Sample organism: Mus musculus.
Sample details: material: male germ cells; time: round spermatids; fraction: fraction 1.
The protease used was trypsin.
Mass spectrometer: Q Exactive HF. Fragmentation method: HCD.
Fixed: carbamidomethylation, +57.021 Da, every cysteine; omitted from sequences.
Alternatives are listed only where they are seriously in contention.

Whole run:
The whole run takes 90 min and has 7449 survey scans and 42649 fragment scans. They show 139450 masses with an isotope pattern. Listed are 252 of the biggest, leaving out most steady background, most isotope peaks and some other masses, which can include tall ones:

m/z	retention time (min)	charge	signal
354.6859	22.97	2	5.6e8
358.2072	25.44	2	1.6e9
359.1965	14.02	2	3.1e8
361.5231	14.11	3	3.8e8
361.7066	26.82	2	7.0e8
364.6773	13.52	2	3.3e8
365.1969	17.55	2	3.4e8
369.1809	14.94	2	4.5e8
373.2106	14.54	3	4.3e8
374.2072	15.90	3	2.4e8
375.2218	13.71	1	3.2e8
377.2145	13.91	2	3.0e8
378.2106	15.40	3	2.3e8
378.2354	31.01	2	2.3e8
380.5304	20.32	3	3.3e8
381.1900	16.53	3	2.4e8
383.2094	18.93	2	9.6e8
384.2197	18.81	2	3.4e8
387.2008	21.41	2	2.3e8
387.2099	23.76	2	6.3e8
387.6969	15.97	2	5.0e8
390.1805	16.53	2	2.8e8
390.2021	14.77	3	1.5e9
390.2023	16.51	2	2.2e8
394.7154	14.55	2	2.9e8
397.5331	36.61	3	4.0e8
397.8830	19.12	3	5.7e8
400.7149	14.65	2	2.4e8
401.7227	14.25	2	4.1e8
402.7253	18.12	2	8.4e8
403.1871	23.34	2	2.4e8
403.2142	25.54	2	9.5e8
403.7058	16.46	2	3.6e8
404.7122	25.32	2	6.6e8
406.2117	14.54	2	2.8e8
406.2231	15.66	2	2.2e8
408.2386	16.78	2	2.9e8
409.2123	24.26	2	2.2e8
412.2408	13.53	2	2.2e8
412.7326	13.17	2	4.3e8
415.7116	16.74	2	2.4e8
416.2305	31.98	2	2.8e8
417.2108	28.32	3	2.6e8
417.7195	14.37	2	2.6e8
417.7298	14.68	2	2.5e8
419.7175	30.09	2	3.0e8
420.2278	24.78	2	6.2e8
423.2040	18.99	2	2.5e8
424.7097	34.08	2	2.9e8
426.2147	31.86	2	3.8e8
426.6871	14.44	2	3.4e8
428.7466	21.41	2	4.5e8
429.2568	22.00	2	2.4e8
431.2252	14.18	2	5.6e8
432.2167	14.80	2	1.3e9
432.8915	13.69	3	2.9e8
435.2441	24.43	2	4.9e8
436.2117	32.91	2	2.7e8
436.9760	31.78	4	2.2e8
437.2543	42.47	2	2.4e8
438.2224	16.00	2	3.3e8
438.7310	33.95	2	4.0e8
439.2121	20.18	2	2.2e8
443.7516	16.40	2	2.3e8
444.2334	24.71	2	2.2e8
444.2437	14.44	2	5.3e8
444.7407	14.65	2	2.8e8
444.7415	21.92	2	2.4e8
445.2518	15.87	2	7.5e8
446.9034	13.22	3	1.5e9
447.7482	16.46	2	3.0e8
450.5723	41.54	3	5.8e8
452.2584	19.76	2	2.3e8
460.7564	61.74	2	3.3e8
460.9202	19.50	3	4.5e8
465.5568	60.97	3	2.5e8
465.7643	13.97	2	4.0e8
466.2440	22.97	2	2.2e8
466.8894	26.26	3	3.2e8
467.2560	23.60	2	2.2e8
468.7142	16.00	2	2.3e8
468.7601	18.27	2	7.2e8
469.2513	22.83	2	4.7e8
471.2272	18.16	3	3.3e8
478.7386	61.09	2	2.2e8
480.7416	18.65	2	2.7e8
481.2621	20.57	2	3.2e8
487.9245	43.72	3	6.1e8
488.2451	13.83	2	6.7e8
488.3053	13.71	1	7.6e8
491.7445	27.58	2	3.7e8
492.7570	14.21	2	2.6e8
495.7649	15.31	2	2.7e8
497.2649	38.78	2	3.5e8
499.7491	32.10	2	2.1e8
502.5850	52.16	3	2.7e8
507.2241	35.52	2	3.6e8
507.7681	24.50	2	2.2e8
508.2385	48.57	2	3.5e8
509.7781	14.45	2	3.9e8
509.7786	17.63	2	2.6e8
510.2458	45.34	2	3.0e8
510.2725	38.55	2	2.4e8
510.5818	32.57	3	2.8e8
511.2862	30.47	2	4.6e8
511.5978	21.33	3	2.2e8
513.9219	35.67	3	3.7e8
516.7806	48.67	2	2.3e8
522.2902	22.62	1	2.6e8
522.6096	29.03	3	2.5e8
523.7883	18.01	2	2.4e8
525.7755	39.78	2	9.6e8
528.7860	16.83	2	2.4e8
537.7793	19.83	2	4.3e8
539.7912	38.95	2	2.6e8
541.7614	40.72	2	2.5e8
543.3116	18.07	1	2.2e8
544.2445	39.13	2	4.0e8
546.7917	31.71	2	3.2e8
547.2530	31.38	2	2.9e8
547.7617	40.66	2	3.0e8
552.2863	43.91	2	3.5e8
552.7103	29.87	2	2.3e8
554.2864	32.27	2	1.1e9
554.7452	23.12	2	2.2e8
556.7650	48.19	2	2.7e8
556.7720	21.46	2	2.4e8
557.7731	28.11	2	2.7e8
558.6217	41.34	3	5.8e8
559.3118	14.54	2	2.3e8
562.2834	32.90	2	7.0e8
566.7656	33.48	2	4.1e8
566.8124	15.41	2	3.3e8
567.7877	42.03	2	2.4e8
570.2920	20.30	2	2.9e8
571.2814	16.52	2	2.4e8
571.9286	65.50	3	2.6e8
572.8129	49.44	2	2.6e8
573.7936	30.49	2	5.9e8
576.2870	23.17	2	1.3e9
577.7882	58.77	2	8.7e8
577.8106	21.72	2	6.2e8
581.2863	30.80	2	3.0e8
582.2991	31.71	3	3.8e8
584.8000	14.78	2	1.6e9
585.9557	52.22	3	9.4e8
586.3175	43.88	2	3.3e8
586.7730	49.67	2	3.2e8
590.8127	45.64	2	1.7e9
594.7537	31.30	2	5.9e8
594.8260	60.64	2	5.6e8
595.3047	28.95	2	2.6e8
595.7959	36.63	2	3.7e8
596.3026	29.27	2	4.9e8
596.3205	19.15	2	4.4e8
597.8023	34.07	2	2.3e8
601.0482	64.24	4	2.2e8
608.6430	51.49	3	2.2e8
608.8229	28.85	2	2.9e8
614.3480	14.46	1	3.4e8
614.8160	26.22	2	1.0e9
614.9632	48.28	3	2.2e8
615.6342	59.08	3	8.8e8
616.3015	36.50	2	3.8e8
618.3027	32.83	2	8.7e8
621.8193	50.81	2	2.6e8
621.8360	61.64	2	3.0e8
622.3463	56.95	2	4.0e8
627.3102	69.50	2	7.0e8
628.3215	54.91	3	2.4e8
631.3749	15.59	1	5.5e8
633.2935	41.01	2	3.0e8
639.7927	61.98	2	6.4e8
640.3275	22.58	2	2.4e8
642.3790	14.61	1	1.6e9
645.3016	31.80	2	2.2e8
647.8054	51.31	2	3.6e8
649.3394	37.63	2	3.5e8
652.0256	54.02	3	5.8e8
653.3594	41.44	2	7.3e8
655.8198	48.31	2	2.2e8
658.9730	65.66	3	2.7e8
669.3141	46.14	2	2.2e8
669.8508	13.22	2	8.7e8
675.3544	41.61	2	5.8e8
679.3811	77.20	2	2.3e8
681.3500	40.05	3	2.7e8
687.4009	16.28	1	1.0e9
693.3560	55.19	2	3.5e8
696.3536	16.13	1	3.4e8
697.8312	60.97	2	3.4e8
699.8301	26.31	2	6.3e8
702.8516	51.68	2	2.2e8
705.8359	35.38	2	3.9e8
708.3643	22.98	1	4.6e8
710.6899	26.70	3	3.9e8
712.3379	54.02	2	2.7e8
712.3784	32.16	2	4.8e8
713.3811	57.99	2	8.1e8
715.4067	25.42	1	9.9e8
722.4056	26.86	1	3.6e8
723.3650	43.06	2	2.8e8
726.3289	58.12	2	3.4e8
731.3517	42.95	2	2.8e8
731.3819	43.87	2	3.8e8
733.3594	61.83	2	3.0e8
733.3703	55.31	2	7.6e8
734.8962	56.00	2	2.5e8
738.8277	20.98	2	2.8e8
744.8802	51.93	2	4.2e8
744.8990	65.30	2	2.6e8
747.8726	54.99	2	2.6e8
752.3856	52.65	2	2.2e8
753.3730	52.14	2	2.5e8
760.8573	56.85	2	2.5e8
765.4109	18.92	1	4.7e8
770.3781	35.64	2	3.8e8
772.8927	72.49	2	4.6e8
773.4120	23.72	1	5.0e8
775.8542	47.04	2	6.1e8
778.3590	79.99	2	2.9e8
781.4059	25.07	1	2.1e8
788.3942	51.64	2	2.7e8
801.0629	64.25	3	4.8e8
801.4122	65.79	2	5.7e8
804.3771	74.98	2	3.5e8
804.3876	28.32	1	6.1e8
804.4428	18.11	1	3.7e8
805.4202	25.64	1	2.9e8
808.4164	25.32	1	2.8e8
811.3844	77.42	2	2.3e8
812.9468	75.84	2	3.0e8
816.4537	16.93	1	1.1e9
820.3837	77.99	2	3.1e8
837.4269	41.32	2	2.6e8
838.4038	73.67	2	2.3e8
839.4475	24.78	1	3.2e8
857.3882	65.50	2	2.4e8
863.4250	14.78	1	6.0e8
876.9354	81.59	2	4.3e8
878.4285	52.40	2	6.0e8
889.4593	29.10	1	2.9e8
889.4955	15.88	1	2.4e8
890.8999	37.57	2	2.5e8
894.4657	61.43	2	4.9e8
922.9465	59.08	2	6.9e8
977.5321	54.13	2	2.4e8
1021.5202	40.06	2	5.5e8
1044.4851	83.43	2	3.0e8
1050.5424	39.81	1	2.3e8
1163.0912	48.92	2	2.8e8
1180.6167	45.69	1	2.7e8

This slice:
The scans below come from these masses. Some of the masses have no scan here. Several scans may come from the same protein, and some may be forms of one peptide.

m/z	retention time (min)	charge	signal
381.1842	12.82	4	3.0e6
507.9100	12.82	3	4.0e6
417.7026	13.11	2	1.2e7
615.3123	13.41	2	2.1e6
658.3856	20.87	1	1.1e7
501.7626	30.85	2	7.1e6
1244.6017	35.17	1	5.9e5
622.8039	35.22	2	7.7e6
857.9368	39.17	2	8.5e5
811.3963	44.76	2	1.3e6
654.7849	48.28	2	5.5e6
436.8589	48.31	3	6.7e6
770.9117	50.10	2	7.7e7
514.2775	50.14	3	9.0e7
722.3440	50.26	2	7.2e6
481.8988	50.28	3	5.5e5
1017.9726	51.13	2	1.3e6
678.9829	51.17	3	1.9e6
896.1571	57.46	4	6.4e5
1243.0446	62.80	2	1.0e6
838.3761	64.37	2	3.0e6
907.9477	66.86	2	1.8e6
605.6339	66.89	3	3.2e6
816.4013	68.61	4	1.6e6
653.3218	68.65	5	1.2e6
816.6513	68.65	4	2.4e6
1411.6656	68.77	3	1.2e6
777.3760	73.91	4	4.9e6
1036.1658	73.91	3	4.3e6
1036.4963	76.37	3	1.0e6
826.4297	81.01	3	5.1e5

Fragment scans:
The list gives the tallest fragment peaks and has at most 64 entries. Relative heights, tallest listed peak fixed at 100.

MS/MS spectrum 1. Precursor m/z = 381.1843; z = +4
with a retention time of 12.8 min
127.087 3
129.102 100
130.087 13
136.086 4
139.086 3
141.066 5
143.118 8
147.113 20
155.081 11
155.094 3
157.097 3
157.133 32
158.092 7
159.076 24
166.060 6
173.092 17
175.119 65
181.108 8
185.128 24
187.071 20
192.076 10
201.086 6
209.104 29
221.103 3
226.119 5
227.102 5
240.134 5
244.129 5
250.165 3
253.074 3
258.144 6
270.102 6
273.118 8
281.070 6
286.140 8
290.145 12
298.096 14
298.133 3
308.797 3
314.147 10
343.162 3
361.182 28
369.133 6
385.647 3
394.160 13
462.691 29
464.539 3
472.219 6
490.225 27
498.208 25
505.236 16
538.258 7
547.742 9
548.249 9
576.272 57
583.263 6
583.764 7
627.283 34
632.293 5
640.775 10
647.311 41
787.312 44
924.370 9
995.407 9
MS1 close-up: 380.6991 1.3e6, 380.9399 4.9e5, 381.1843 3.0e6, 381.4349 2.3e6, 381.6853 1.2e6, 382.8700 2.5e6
Proposed peptide: LKDAVAHCHEADR (secure, 99%)
Annotation: y1-NH3+ 158.092; y1+ 175.119; y2-NH3+ 273.118; int. DAV 286.140; y2+ 290.145; y7+++ 308.797; y5++ 314.147; y3+ 361.182; int. AHC 369.133; y6-NH3++ 385.647; y6++ 394.160; y7++ 462.691; y4-H2O+ 472.219; y4+ 490.225; y8++ 498.208; y9++ 547.742; y9++ iso1 548.249; y10++ 583.263; y10++ iso1 583.764; y5+ 627.283; y11++ 640.775; y6+ 787.312; y7+ 924.370; y8+ 995.407

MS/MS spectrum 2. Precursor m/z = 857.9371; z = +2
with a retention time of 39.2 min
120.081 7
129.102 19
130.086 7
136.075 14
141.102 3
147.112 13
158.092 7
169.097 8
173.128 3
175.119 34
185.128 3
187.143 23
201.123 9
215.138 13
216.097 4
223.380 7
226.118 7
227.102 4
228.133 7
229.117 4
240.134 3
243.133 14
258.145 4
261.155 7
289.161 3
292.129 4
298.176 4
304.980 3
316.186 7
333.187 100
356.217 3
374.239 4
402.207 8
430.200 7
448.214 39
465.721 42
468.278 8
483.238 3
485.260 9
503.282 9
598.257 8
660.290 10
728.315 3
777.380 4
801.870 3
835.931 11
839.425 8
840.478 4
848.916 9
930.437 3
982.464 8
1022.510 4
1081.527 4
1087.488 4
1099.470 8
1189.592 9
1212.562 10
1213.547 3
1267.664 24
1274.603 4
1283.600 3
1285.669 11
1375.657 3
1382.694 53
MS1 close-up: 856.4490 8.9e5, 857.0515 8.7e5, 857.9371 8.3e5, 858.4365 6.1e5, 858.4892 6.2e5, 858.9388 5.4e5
Proposed peptide: TITVALADGGRPDN[Deamidated]TGR (probable, 90%)
Annotation: y1-NH3+ 158.092; int. TV-CO 173.128; y1+ 175.119; int. AL 185.128; a2+ 187.143; int. TV 201.123; b2+ 215.138; b3-H2O+ 298.176; b3+ 316.186; y3+ 333.187; y4-H2O+ 430.200; y4+ 448.214; y9++ 465.721; b5-H2O+ 468.278; y6+ 660.290; y9+ 930.437; y11-NH3+ 1099.470; y12-NH3+ 1212.562; b13+ 1267.664; y13-NH3+ 1283.600; b14+ 1382.694

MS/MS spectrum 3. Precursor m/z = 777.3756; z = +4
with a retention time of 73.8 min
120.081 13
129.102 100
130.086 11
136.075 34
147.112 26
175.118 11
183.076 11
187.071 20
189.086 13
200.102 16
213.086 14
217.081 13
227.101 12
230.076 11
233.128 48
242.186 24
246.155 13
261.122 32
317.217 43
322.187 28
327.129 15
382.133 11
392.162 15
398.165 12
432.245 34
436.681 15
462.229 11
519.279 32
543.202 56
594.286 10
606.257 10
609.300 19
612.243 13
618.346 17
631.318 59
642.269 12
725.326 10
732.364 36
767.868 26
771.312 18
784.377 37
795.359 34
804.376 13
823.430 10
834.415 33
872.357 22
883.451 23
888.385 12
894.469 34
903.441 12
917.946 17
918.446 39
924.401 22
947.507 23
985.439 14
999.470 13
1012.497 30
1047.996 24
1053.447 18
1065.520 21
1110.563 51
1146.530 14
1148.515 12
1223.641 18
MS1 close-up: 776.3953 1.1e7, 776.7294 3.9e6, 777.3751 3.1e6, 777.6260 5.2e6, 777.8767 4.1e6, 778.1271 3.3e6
Proposed peptide: LKPDNTDVEPYMVDEHIYLSEVSN[Deamidated]GLK (secure, 99%)
Annotation: y1-H2O+ 129.102; y1-NH3+ 130.086; imm(Y) 136.075; y1+ 147.112; b2+ 242.186; y3+ 317.217; int. PDN 327.129; int. DEH 382.133; int. PYM 392.162; y4+ 432.245; y5+ 519.279; int. PDNTD 543.202; int. PYMVD 606.257; y6+ 618.346; int. PDNTDV 642.269; b7+ 784.377; y8+ 834.415; b8+ 883.451; y16++ 917.946; y9+ 947.507; y17++ 999.470; b9+ 1012.497; y18++ 1047.996; y10+ 1110.563; y11+ 1223.641

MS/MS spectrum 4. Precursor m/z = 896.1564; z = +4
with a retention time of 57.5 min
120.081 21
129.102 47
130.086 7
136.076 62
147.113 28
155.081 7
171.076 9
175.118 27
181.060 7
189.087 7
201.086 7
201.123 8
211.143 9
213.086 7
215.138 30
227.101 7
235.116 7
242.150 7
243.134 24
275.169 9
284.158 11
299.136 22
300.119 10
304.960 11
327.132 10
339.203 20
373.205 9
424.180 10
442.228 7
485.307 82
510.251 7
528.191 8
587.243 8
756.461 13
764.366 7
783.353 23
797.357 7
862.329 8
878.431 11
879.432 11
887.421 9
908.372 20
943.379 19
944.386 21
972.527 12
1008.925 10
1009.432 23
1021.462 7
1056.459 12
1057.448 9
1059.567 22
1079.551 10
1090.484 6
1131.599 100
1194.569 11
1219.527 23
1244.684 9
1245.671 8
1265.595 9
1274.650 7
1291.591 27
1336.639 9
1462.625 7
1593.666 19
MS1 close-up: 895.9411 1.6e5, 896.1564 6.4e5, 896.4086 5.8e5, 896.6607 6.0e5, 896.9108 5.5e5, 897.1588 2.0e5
Proposed peptide: LENDLFGPHDCSHAPPDNYQNTSTDGTLPLQK (probable, 90%)
Annotation: imm(F) 120.081; y1-H2O+ 129.102; y1-NH3+ 130.086; imm(Y) 136.076; y1+ 147.113; a2+ 215.138; b2+ 243.134; y2+ 275.169; int. PDN 327.132; int. PLQ 339.203; int. PPDN 424.180; y4+ 485.307; int. PPDNY 587.243; y7+ 756.461; b17-NH3++ 943.379; y9+ 972.527; b18++ 1008.925; b18++ iso1 1009.432; y10+ 1059.567; y12+ 1274.650; b14+ 1593.666

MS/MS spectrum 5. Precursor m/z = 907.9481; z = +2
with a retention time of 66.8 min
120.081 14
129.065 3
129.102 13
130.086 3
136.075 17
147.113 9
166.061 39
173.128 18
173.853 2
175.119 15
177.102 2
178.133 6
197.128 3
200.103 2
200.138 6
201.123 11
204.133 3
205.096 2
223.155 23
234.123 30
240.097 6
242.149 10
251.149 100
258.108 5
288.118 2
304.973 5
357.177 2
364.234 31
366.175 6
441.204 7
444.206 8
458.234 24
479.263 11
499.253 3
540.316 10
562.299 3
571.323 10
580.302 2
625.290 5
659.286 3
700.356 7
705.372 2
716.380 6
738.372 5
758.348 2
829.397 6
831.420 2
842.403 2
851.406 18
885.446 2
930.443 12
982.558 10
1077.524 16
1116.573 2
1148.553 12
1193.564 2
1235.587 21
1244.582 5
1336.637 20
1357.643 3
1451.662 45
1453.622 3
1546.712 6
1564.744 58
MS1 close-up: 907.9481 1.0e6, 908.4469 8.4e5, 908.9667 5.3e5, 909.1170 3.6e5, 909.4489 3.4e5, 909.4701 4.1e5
Proposed peptide: IHLDTSAFTEELPGER (secure, 99%)
Annotation: imm(F) 120.081; y1+ 175.119; a2+ 223.155; b2+ 251.149; b3+ 364.234; int. HLD 366.175; y4-NH3+ 441.204; y4+ 458.234; b4+ 479.263; b5-H2O+ 562.299; y5+ 571.323; b5+ 580.302; y6+ 700.356; b7+ 738.372; y7+ 829.397; y15-H2O++ 842.403; y15++ 851.406; b8+ 885.446; y8+ 930.443; y9+ 1077.524; y10+ 1148.553; y11+ 1235.587; b11+ 1244.582; y12+ 1336.637; b12+ 1357.643; y13+ 1451.662; y14-H2O+ 1546.712; y14+ 1564.744

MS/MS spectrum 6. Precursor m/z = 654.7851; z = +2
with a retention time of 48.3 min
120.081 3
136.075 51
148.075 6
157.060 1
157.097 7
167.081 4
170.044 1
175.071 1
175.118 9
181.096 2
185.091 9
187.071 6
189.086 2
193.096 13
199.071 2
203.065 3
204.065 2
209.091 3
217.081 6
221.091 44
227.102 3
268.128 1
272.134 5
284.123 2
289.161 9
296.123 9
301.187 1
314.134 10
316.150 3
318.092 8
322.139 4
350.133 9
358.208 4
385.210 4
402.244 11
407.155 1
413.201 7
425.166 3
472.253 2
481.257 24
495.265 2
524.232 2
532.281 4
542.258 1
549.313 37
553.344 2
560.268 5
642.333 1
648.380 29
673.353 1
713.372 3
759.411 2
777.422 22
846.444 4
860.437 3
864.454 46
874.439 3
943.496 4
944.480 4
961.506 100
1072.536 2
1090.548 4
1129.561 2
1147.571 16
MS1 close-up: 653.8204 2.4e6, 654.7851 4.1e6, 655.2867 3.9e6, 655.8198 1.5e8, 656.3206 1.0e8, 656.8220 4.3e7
Proposed peptide: SDDMFAFHGPGK (probable, 90%)
Annotation: imm(F) 120.081; a2+ 175.071; b2+ 203.065; y3+ 301.187; b3+ 318.092; y4+ 358.208; y5+ 495.265; y6+ 642.333; y7+ 713.372; y8+ 860.437

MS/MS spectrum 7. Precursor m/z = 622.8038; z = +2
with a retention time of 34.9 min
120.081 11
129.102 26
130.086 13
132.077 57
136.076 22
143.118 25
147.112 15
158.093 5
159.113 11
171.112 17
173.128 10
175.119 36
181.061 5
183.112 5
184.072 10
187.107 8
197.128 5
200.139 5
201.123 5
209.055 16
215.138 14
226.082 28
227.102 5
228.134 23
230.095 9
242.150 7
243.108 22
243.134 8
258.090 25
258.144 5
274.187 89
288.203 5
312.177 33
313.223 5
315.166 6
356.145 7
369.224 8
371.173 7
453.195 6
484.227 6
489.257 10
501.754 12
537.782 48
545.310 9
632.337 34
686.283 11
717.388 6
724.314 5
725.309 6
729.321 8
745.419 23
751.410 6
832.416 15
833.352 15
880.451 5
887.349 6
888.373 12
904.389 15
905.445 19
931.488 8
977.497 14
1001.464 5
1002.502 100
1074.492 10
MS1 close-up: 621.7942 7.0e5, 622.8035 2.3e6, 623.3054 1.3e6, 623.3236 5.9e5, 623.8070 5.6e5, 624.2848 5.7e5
Proposed peptide: NQPCISGVDVR (secure, 99%)
Annotation: y1-NH3+ 158.093; y1+ 175.119; b2-NH3+ 226.082; b2+ 243.108; int. ISG 258.144; y2+ 274.187; int. PCI 371.173; y9++ 501.754; y6+ 632.337; y7+ 745.419; y8+ 905.445; y9+ 1002.502

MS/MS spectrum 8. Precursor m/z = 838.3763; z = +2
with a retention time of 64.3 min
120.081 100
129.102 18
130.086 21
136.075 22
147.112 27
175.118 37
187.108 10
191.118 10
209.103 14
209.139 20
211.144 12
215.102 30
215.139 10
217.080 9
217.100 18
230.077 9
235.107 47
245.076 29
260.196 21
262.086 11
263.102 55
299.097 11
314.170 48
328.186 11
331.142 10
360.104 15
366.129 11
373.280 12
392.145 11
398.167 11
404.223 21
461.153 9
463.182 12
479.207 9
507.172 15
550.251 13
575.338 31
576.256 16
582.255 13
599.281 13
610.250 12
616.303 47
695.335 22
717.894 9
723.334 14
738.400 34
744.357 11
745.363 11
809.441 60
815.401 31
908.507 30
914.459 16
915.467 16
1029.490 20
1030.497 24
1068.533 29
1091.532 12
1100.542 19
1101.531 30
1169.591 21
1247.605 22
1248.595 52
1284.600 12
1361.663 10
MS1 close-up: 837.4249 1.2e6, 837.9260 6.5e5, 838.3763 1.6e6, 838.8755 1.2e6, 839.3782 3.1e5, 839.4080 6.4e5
Proposed peptide: FDEDTCVAYSDLIK (secure, 99%)
Annotation: imm(F) 120.081; y1-H2O+ 129.102; y1-NH3+ 130.086; imm(Y) 136.075; y1+ 147.112; a2+ 235.107; y2+ 260.196; b2+ 263.102; int. CVA 331.142; int. DED 360.104; int. YSD 366.129; y3+ 373.280; b3+ 392.145; int. DEDT 461.153; b4+ 507.172; y5+ 575.338; y6+ 738.400; y7+ 809.441; y8+ 908.507; y9+ 1068.533; y10+ 1169.591; y11+ 1284.600

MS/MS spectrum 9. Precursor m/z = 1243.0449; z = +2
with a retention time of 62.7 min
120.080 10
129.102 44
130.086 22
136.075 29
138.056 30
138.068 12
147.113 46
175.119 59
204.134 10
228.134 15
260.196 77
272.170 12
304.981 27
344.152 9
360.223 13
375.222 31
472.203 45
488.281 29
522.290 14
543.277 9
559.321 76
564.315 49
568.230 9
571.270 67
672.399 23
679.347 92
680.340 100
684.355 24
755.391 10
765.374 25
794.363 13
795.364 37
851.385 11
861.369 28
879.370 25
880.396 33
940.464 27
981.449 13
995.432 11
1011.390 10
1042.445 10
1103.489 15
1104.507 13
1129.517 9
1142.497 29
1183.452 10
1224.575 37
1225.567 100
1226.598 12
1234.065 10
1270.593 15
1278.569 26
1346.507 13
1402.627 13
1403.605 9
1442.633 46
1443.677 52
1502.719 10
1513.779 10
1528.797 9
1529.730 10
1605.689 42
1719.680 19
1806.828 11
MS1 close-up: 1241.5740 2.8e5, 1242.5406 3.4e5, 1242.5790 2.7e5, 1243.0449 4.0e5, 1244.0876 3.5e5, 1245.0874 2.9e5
Proposed peptide: YN[Deamidated]GTGGQSIYGDKFDDENFDLK as its M+1 isotope (probable, 90%)
Annotation: imm(F) 120.080; y1-H2O+ 129.102; y1-NH3+ 130.086; imm(Y) 136.075; y1+ 147.113; y2+ 260.196; int. TGGQ 344.152; y3+ 375.222; y4+ 522.290; y6+ 765.374; y13-H2O++ 794.363; y14-NH3++ 851.385; b9-H2O+ 861.369; b9+ 879.370; y7+ 880.396; y8+ 995.432; b10+ 1042.445; y20++ 1103.489; y9+ 1142.497; y10+ 1270.593; y12+ 1442.633; y13+ 1605.689; b16+ 1719.680

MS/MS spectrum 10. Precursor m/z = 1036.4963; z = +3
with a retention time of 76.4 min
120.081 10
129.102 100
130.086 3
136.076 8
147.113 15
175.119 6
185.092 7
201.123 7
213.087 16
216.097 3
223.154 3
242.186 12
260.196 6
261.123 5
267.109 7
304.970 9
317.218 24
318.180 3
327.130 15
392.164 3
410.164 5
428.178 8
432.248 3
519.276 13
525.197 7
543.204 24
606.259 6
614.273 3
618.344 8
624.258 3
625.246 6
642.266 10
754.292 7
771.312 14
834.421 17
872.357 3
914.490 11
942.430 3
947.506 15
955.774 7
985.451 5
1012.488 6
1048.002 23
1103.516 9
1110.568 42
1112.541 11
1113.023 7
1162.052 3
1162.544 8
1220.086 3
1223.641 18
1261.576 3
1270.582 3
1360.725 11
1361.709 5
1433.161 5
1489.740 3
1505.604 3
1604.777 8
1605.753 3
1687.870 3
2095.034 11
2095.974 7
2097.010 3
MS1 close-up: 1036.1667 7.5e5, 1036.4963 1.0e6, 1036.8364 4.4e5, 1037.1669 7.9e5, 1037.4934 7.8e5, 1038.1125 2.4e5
Proposed peptide: LKPDNTDVEPYMVDEHIYLSEVSN[Deamidated]GLK as its M+1 isotope (favoured, 75%)
Annotation: y1-H2O+ 129.102; y1-NH3+ 130.086; imm(Y) 136.076; y1+ 147.113; int. PD-CO 185.092; int. LS 201.123; int. PD 213.087; int. NT 216.097; b2+ 242.186; y2+ 260.196; int. PY 261.123; int. EH 267.109; y3+ 317.218; int. PDN 327.130; int. PYM 392.164; int. PDNT 428.178; y4+ 432.248; y5+ 519.276; int. PDNTD 543.204; int. PYMVD 606.259; y6+ 618.344; y8+ 834.421; b16++ 942.430; y9+ 947.506; y25+++ 955.774; b9+ 1012.488; y18++ 1048.002; y19-H2O++ 1103.516; y10+ 1110.568; y19++ 1112.541; y20++ 1162.052; y20++ iso1 1162.544; y11+ 1223.641; y22-NH3++ 1261.576; y12+ 1360.725; y25++ 1433.161; y13+ 1489.740; y14+ 1604.777; y18+ 2095.034

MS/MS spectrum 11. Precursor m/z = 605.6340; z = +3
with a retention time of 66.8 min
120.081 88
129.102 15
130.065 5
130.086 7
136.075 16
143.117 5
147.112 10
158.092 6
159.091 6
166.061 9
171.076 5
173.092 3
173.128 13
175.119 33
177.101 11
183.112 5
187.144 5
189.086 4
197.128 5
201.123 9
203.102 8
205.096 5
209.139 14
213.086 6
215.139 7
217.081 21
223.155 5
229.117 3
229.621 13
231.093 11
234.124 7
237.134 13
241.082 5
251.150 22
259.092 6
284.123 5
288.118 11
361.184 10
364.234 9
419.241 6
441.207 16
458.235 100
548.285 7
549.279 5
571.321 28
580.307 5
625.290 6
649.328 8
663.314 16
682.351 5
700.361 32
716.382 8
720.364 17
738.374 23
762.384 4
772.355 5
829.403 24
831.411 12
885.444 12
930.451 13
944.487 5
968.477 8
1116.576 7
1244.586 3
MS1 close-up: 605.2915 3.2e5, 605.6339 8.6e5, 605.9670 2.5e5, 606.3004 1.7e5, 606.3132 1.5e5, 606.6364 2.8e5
The same neutral mass as scan 5, in a different charge state and at about the same time. The peaks in common include that scan's b8+, b11+, y1+, y4+, y5+, y6+, y7+ and y8+.
Proposed peptide: IHLDTSAFTEELPGER (secure, 99%)
Annotation: imm(F) 120.081; y1-NH3+ 158.092; int. TS-H2O 171.076; y1+ 175.119; int. TS 189.086; int. LD-CO 201.123; int. DT 217.081; a2+ 223.155; int. LD 229.117; y4++ 229.621; int. EE-H2O 241.082; b2+ 251.150; int. EE 259.092; int. PGE 284.123; y3+ 361.184; b3+ 364.234; y4-NH3+ 441.207; y4+ 458.235; y5+ 571.321; b5+ 580.307; b6-H2O+ 649.328; y6-H2O+ 682.351; y6+ 700.361; b7-H2O+ 720.364; b7+ 738.374; y7+ 829.403; b8+ 885.444; y8+ 930.451; b9-H2O+ 968.477; b11+ 1244.586

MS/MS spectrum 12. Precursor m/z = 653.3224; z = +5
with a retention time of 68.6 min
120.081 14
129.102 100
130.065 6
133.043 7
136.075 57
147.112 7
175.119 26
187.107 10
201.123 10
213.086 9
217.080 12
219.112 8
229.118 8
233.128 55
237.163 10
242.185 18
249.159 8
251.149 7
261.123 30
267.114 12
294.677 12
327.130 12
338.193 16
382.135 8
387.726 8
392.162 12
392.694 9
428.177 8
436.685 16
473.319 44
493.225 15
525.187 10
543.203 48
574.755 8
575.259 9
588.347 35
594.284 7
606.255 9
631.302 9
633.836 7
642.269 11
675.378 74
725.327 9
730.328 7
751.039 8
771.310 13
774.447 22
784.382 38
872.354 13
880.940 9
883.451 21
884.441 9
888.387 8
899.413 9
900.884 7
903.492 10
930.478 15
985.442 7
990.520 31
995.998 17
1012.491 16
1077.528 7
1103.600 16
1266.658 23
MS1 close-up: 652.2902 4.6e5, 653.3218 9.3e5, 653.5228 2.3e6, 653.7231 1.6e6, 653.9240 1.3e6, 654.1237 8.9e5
Against scan 3, the neutral mass is about 156.10 Da heavier. Recurring here: scan 3's b2+, b7+, b8+ and b9+. Moved by the same mass: scan 3's y3+ to 473.319 (y4+ here), y4+ to 588.347 (y5+ here), y5+ to 675.378 (y6+ here), y6+ to 774.447 (y7+ here), y8+ to 990.520 (y9+ here).
Proposed peptide: LKPDNTDVEPYMVDEHIYLSEVSN[Deamidated]GLKR (secure, 98%)
Annotation: imm(Y) 136.075; y1+ 175.119; int. VS 187.107; int. LS 201.123; int. PD 213.086; int. TD 217.080; int. VE 229.118; int. PY-CO 233.128; y4++ 237.163; b2+ 242.185; int. HI 251.149; int. PY 261.123; y5++ 294.677; int. PDN 327.130; y6++ 338.193; int. DEH 382.135; y7++ 387.726; int. PYM 392.162; b7++ 392.694; int. PDNT 428.177; y4+ 473.319; int. YLSE 493.225; int. PDNTD 543.203; y5+ 588.347; int. PYMVD 606.255; y11++ 633.836; int. PDNTDV 642.269; y6+ 675.378; y19+++ 751.039; y7+ 774.447; b7+ 784.382; y15++ 880.940; b8+ 883.451; y8+ 903.492; y16++ 930.478; y9+ 990.520; y17++ 995.998; b9+ 1012.491; y18++ 1077.528; y10+ 1103.600; y11+ 1266.658

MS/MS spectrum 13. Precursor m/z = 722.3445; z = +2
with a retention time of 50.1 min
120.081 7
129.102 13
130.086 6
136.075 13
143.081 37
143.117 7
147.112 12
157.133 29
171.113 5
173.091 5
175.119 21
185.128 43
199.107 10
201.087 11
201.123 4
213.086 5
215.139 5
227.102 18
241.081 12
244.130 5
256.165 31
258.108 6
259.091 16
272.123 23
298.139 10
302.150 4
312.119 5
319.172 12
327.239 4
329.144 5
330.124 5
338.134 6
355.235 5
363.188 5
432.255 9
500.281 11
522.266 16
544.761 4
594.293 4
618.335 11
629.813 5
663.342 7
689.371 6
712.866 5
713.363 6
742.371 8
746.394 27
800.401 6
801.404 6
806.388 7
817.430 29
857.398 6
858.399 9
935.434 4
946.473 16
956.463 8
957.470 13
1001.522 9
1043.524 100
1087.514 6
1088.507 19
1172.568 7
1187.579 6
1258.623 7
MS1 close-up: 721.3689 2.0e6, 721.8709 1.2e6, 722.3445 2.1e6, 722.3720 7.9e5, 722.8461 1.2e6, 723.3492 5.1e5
Proposed peptide: AAEEPEAGAWLGSR (secure, 99%)
Annotation: b2+ 143.081; int. LG-CO 143.117; int. LG 171.113; int. AE-CO 173.091; y1+ 175.119; int. EP-CO 199.107; int. AE 201.087; int. EP 227.102; int. EE-H2O 241.081; a3+ 244.130; int. EAG 258.108; int. EE 259.091; b3+ 272.123; int. PEA 298.139; y3+ 319.172; int. EAGA 329.144; y4+ 432.255; y10++ 522.266; y5+ 618.335; y6+ 689.371; y7+ 746.394; y8-NH3+ 800.401; y8+ 817.430; y9+ 946.473; y10+ 1043.524; y11+ 1172.568

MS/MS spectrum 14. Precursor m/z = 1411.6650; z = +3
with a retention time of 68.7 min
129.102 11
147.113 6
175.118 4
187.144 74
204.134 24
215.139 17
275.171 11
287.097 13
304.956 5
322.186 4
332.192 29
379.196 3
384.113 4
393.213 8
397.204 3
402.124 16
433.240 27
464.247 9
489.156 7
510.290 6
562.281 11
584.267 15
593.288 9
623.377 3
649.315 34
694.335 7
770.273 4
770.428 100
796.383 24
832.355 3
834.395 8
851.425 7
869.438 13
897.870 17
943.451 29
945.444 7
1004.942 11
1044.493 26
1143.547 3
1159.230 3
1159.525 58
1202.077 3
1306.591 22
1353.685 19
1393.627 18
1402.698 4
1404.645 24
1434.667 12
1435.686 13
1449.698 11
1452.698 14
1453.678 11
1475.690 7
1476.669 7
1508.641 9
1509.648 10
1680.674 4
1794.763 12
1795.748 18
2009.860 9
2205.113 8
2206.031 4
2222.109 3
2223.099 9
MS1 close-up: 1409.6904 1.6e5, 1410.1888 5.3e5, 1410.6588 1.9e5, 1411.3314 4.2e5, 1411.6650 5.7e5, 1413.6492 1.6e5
Proposed peptide: unassigned

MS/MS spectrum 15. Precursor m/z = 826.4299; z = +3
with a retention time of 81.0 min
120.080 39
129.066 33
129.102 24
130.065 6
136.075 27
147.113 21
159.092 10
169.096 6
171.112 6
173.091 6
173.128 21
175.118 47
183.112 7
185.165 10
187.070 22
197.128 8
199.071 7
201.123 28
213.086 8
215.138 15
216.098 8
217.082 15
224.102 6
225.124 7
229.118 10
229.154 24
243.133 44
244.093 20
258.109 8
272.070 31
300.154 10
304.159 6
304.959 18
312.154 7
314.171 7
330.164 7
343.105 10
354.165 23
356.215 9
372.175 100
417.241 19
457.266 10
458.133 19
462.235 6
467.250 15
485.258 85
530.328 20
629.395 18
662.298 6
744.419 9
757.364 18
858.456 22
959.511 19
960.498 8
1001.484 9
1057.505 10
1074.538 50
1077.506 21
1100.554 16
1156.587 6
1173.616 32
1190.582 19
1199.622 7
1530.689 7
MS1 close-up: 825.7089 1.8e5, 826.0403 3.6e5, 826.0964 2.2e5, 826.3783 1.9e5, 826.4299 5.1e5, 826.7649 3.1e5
Proposed peptide: VTELEDKFDLLVDTNDVILER as its M+1 isotope (secure, 99%)
Annotation: imm(F) 120.080; a2+ 173.128; y1+ 175.118; b2-H2O+ 183.112; b2+ 201.123; y2+ 304.159; b3-H2O+ 312.154; b3+ 330.164; int. ELE-H2O 354.165; int. ILE 356.215; int. ELE 372.175; y3+ 417.241; y4+ 530.328; y5+ 629.395; y6+ 744.419; y7+ 858.456; y8+ 959.511; y9-NH3+ 1057.505; y9+ 1074.538; b9+ 1077.506; y10-NH3+ 1156.587; y10+ 1173.616; b10+ 1190.582

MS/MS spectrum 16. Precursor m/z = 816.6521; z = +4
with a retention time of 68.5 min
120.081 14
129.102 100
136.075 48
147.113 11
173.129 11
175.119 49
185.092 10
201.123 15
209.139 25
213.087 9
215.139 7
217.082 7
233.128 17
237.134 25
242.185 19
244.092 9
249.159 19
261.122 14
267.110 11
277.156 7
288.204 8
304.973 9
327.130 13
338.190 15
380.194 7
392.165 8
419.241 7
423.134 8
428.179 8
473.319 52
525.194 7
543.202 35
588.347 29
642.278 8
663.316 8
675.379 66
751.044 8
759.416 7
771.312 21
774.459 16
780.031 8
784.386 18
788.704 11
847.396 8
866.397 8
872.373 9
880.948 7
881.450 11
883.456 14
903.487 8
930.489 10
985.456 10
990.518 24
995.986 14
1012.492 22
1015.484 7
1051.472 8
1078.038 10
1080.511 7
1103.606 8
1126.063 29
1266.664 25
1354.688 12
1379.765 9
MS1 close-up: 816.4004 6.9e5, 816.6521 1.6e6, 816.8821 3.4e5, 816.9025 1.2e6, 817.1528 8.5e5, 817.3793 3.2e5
Proposed peptide: LKPDNTDVEPYMVDEHIYLSEVSN[Deamidated]GLKR as its M+1 isotope (favoured, 75%)
Annotation: imm(Y) 136.075; int. LS-CO 173.129; y1+ 175.119; int. PD-CO 185.092; int. LS 201.123; int. PD 213.087; int. TD 217.082; int. PY-CO 233.128; b2+ 242.185; int. IY-CO 249.159; int. PY 261.122; int. EH 267.110; int. IY 277.156; int. PDN 327.130; y6++ 338.190; int. EHI 380.194; int. PYM 392.165; int. PDNT 428.179; y4+ 473.319; int. PDNTD 543.202; y5+ 588.347; int. PDNTDV 642.278; y6+ 675.379; y19+++ 751.044; y7+ 774.459; b7+ 784.386; y15++ 880.948; y15++ iso1 881.450; b8+ 883.456; y8+ 903.487; y16++ 930.489; y9+ 990.518; y17++ 995.986; b9+ 1012.492; b18++ 1080.511; y10+ 1103.606; y19++ 1126.063; y11+ 1266.664; y12+ 1379.765

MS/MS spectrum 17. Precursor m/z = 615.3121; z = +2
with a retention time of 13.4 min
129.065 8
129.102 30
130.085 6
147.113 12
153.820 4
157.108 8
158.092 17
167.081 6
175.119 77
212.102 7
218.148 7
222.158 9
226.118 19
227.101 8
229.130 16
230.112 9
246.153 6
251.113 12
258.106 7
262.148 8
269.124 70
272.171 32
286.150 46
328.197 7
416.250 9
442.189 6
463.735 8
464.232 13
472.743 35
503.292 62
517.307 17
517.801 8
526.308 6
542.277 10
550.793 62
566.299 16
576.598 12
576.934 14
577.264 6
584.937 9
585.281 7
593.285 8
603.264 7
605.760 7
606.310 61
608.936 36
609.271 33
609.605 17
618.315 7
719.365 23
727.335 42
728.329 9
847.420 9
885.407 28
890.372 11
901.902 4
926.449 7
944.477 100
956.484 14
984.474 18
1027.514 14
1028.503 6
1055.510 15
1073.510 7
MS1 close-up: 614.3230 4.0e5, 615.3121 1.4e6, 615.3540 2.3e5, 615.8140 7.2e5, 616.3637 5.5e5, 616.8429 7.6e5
Proposed peptide: ERPQTDSAVAR (secure, 99%)
Annotation: y1-H2O+ 157.108; y1-NH3+ 158.092; y1+ 175.119; int. QT-H2O 212.102; int. PQ 226.118; y2-NH3+ 229.130; int. QT 230.112; y2+ 246.153; b2-NH3+ 269.124; b2+ 286.150; y3-NH3+ 328.197; int. PQTD 442.189; y9-H2O++ 463.735; y9-NH3++ 464.232; y9++ 472.743; y5+ 503.292; y10-NH3++ 542.277; y10++ 550.793; prec-H2O++ 606.310; y6+ 618.315; y7+ 719.365; b6+ 727.335; y8+ 847.420; b8+ 885.407; y9+ 944.477; b9+ 984.474; a10+ 1027.514; b10+ 1055.510

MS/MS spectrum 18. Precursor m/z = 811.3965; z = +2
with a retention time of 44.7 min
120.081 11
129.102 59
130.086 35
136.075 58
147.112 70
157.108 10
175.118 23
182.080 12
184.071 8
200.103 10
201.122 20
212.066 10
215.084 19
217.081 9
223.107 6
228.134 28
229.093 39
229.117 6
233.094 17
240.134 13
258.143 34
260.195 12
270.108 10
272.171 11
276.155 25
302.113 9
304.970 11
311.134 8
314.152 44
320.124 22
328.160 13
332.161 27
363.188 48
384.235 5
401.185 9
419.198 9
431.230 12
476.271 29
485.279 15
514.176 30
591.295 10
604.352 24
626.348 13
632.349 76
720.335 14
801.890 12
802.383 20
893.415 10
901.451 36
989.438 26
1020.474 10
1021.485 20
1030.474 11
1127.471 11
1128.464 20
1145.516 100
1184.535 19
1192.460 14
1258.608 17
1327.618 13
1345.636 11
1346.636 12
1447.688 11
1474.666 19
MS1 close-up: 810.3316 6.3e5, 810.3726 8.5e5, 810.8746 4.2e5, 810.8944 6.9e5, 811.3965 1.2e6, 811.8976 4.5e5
Proposed peptide: RNLTFPGDEDLSEK as its M+1 isotope (secure, 99%)
Annotation: imm(F) 120.081; y1-H2O+ 129.102; y1-NH3+ 130.086; y1+ 147.112; int. LS 201.122; int. SE 217.081; int. NL 228.134; int. DL 229.117; y2-H2O+ 258.143; int. PGD 270.108; y2+ 276.155; y3+ 363.188; b3+ 384.235; y4+ 476.271; b4+ 485.279; int. PGDED 514.176; y5+ 591.295; a5+ 604.352; b5+ 632.349; y6+ 720.335; prec-H2O++ 801.890; prec-NH3++ 802.383; b8+ 901.451; y9+ 989.438; b10+ 1145.516; b11+ 1258.608; b12-H2O+ 1327.618; b12+ 1345.636; b12+ iso1 1346.636; b13+ 1474.666

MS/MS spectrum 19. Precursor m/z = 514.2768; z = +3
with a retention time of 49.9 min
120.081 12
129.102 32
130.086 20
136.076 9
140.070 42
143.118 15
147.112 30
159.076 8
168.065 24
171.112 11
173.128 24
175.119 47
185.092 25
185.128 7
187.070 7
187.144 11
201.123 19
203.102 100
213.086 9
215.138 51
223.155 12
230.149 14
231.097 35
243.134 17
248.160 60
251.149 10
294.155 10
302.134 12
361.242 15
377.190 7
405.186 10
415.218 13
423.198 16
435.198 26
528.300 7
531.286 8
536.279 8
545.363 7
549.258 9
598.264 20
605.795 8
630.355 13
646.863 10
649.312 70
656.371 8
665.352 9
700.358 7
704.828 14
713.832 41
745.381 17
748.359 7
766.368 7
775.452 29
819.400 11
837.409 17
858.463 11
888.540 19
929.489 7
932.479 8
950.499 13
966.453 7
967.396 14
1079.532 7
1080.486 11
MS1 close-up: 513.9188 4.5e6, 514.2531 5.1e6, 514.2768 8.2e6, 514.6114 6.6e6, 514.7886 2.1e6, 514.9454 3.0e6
Proposed peptide: TEEGVHITEALITK (secure, 99%)
Annotation: y1-H2O+ 129.102; y1-NH3+ 130.086; y1+ 147.112; a2+ 203.102; b2-H2O+ 213.086; y2-H2O+ 230.149; b2+ 231.097; y2+ 248.160; int. GVH 294.155; int. TEA 302.134; y3+ 361.242; int. ITEA 415.218; int. EGVH 423.198; y5+ 545.363; y12-H2O++ 646.863; b7-H2O+ 748.359; b7+ 766.368; y7+ 775.452; y8+ 888.540

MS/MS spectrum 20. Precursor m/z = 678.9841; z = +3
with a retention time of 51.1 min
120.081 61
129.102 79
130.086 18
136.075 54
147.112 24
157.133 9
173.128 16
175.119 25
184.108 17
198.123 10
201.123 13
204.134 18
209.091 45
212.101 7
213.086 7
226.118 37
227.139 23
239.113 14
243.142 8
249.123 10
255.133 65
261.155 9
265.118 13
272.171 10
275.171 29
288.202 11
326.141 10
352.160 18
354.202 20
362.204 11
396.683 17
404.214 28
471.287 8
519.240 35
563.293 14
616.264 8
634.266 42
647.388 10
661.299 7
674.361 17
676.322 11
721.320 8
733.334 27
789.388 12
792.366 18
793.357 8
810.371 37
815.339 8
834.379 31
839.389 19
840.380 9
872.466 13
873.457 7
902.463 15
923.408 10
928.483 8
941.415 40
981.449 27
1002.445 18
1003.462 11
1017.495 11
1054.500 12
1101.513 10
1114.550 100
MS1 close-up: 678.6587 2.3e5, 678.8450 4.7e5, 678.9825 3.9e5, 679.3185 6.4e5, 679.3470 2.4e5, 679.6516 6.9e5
Proposed peptide: THSPQTSAMLFTVDN[Deamidated]EAGK (secure, 99%)
Annotation: imm(F) 120.081; y1-H2O+ 129.102; y1-NH3+ 130.086; y1+ 147.112; y2+ 204.134; b4++ 212.101; b2+ 239.113; y3+ 275.171; int. LFT 362.204; b8-H2O++ 396.683; y4+ 404.214; y5+ 519.240; y6+ 634.266; b7-H2O+ 721.320; y7+ 733.334; b8-H2O+ 792.366; b8+ 810.371; y8+ 834.379; b9-H2O+ 923.408; b9+ 941.415; y9+ 981.449; b10+ 1054.500

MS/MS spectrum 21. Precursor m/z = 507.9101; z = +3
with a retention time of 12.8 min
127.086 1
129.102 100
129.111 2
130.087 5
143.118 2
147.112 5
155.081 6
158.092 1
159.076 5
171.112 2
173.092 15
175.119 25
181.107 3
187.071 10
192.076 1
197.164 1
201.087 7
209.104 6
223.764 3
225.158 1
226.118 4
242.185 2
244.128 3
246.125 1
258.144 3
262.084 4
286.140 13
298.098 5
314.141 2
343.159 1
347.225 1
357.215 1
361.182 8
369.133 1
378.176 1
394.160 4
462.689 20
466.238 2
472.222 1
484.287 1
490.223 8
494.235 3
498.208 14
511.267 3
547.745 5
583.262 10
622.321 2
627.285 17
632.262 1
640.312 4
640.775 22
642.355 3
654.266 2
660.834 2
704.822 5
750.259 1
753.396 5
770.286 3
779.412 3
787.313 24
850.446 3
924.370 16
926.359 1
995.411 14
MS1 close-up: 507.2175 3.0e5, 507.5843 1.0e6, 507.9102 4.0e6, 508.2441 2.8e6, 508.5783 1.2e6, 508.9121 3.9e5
Same neutral mass as scan 1, at another charge and at about the same time. Recurring here: scan 1's y6++, y7+, y7++, y8+, y8++, y9++, y10++ and y11++.
Proposed peptide: LKDAVAHCHEADR (secure, 99%)
Annotation: int. AV-CO 143.118; y1-NH3+ 158.092; int. DA-CO 159.076; int. AV 171.112; int. EA-CO 173.092; y1+ 175.119; int. AH-CO 181.107; int. DA 187.071; int. EA 201.087; int. AH 209.104; b2-NH3+ 225.158; b2+ 242.185; int. KD 244.128; int. DAV 286.140; int. HC 298.098; y5++ 314.141; b3+ 357.215; y3+ 361.182; int. AHC 369.133; y6++ 394.160; y7++ 462.689; y4+ 490.223; y8++ 498.208; y9++ 547.745; y10++ 583.262; y5+ 627.285; y11-NH3++ 632.262; y11++ 640.775; y12++ 704.822; y6-NH3+ 770.286; y6+ 787.313; y7+ 924.370; y8+ 995.411

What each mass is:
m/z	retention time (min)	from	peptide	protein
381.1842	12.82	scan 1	LKDAVAHCHEADR	Ranbp2
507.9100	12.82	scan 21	LKDAVAHCHEADR	Ranbp2
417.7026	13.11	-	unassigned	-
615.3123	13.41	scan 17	ERPQTDSAVAR	R3hcc1
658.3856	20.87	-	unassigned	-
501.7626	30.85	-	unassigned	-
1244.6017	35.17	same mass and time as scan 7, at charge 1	NQPCISGVDVR	Lrrc34
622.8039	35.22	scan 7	NQPCISGVDVR	Lrrc34
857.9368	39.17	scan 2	TITVALADGGRPDN[Deamidated]TGR	Aars1
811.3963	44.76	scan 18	RNLTFPGDEDLSEK as its M+1 isotope	Lrrc46
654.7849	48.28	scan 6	SDDMFAFHGPGK	Ranbp2
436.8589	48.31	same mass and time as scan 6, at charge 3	SDDMFAFHGPGK	Ranbp2
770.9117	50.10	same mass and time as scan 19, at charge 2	TEEGVHITEALITK	Lrrc46
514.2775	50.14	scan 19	TEEGVHITEALITK	Lrrc46
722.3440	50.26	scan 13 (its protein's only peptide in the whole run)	AAEEPEAGAWLGSR	Sft2d3 (rests on one peptide)
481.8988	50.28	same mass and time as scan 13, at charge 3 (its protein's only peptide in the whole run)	AAEEPEAGAWLGSR	Sft2d3 (rests on one peptide)
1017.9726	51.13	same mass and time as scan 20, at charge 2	THSPQTSAMLFTVDN[Deamidated]EAGK	Aars1
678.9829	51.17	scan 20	THSPQTSAMLFTVDN[Deamidated]EAGK	Aars1
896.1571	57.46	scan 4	LENDLFGPHDCSHAPPDNYQNTSTDGTLPLQK	Exosc10
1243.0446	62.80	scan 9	YN[Deamidated]GTGGQSIYGDKFDDENFDLK as its M+1 isotope	Ranbp2
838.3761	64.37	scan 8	FDEDTCVAYSDLIK	Lrrc34
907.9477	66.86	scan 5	IHLDTSAFTEELPGER	R3hcc1
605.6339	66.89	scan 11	IHLDTSAFTEELPGER	R3hcc1
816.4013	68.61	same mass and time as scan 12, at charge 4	LKPDNTDVEPYMVDEHIYLSEVSN[Deamidated]GLKR	Lrrc34
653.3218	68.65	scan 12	LKPDNTDVEPYMVDEHIYLSEVSN[Deamidated]GLKR	Lrrc34
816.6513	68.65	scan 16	LKPDNTDVEPYMVDEHIYLSEVSN[Deamidated]GLKR as its M+1 isotope (uncertain)	Lrrc34, if the peptide is right
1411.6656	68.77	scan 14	unassigned	-
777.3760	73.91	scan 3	LKPDNTDVEPYMVDEHIYLSEVSN[Deamidated]GLK	Lrrc34
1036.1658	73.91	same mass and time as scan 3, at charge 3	LKPDNTDVEPYMVDEHIYLSEVSN[Deamidated]GLK	Lrrc34
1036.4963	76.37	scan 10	LKPDNTDVEPYMVDEHIYLSEVSN[Deamidated]GLK as its M+1 isotope (uncertain)	Lrrc34, if the peptide is right
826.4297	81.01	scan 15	VTELEDKFDLLVDTNDVILER as its M+1 isotope	Exosc10

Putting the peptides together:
- Scans 1, 6, 9 and 21: 3 peptides of E3 SUMO-protein ligase RanBP2 (Ranbp2, Q9ERU9). These scans cover residues 181-193, 1122-1133 and 2959-2980 of its 3053 residues.
- Scans 2 and 20: 2 peptides of Alanine--tRNA ligase, cytoplasmic (Aars1, Q8BGQ7). These scans cover residues 304-320 and 880-898 of its 968 residues.
- Scans 3, 7, 8 and 12: 4 peptides of Leucine-rich repeat-containing protein 34 (Lrrc34, Q9DAM1). These scans cover residues 72-82, 342-355 and 359-386 of its 415 residues. Scans 10 and 16 may belong here too.
- Scans 4 and 15: 2 peptides of Exosome complex component 10 (Exosc10, P56960). These scans cover residues 103-123 and 602-633 of its 887 residues.
- Scans 5, 11 and 17: 2 peptides of R3H and coiled-coil domain-containing protein 1 (R3hcc1, Q8BSI6). These scans cover residues 346-361 and 452-462 of its 488 residues.
- Scans 18 and 19: 2 peptides of Leucine-rich repeat-containing protein 46 (Lrrc46, Q9DAP0). These scans cover residues 15-42 of its 323 residues.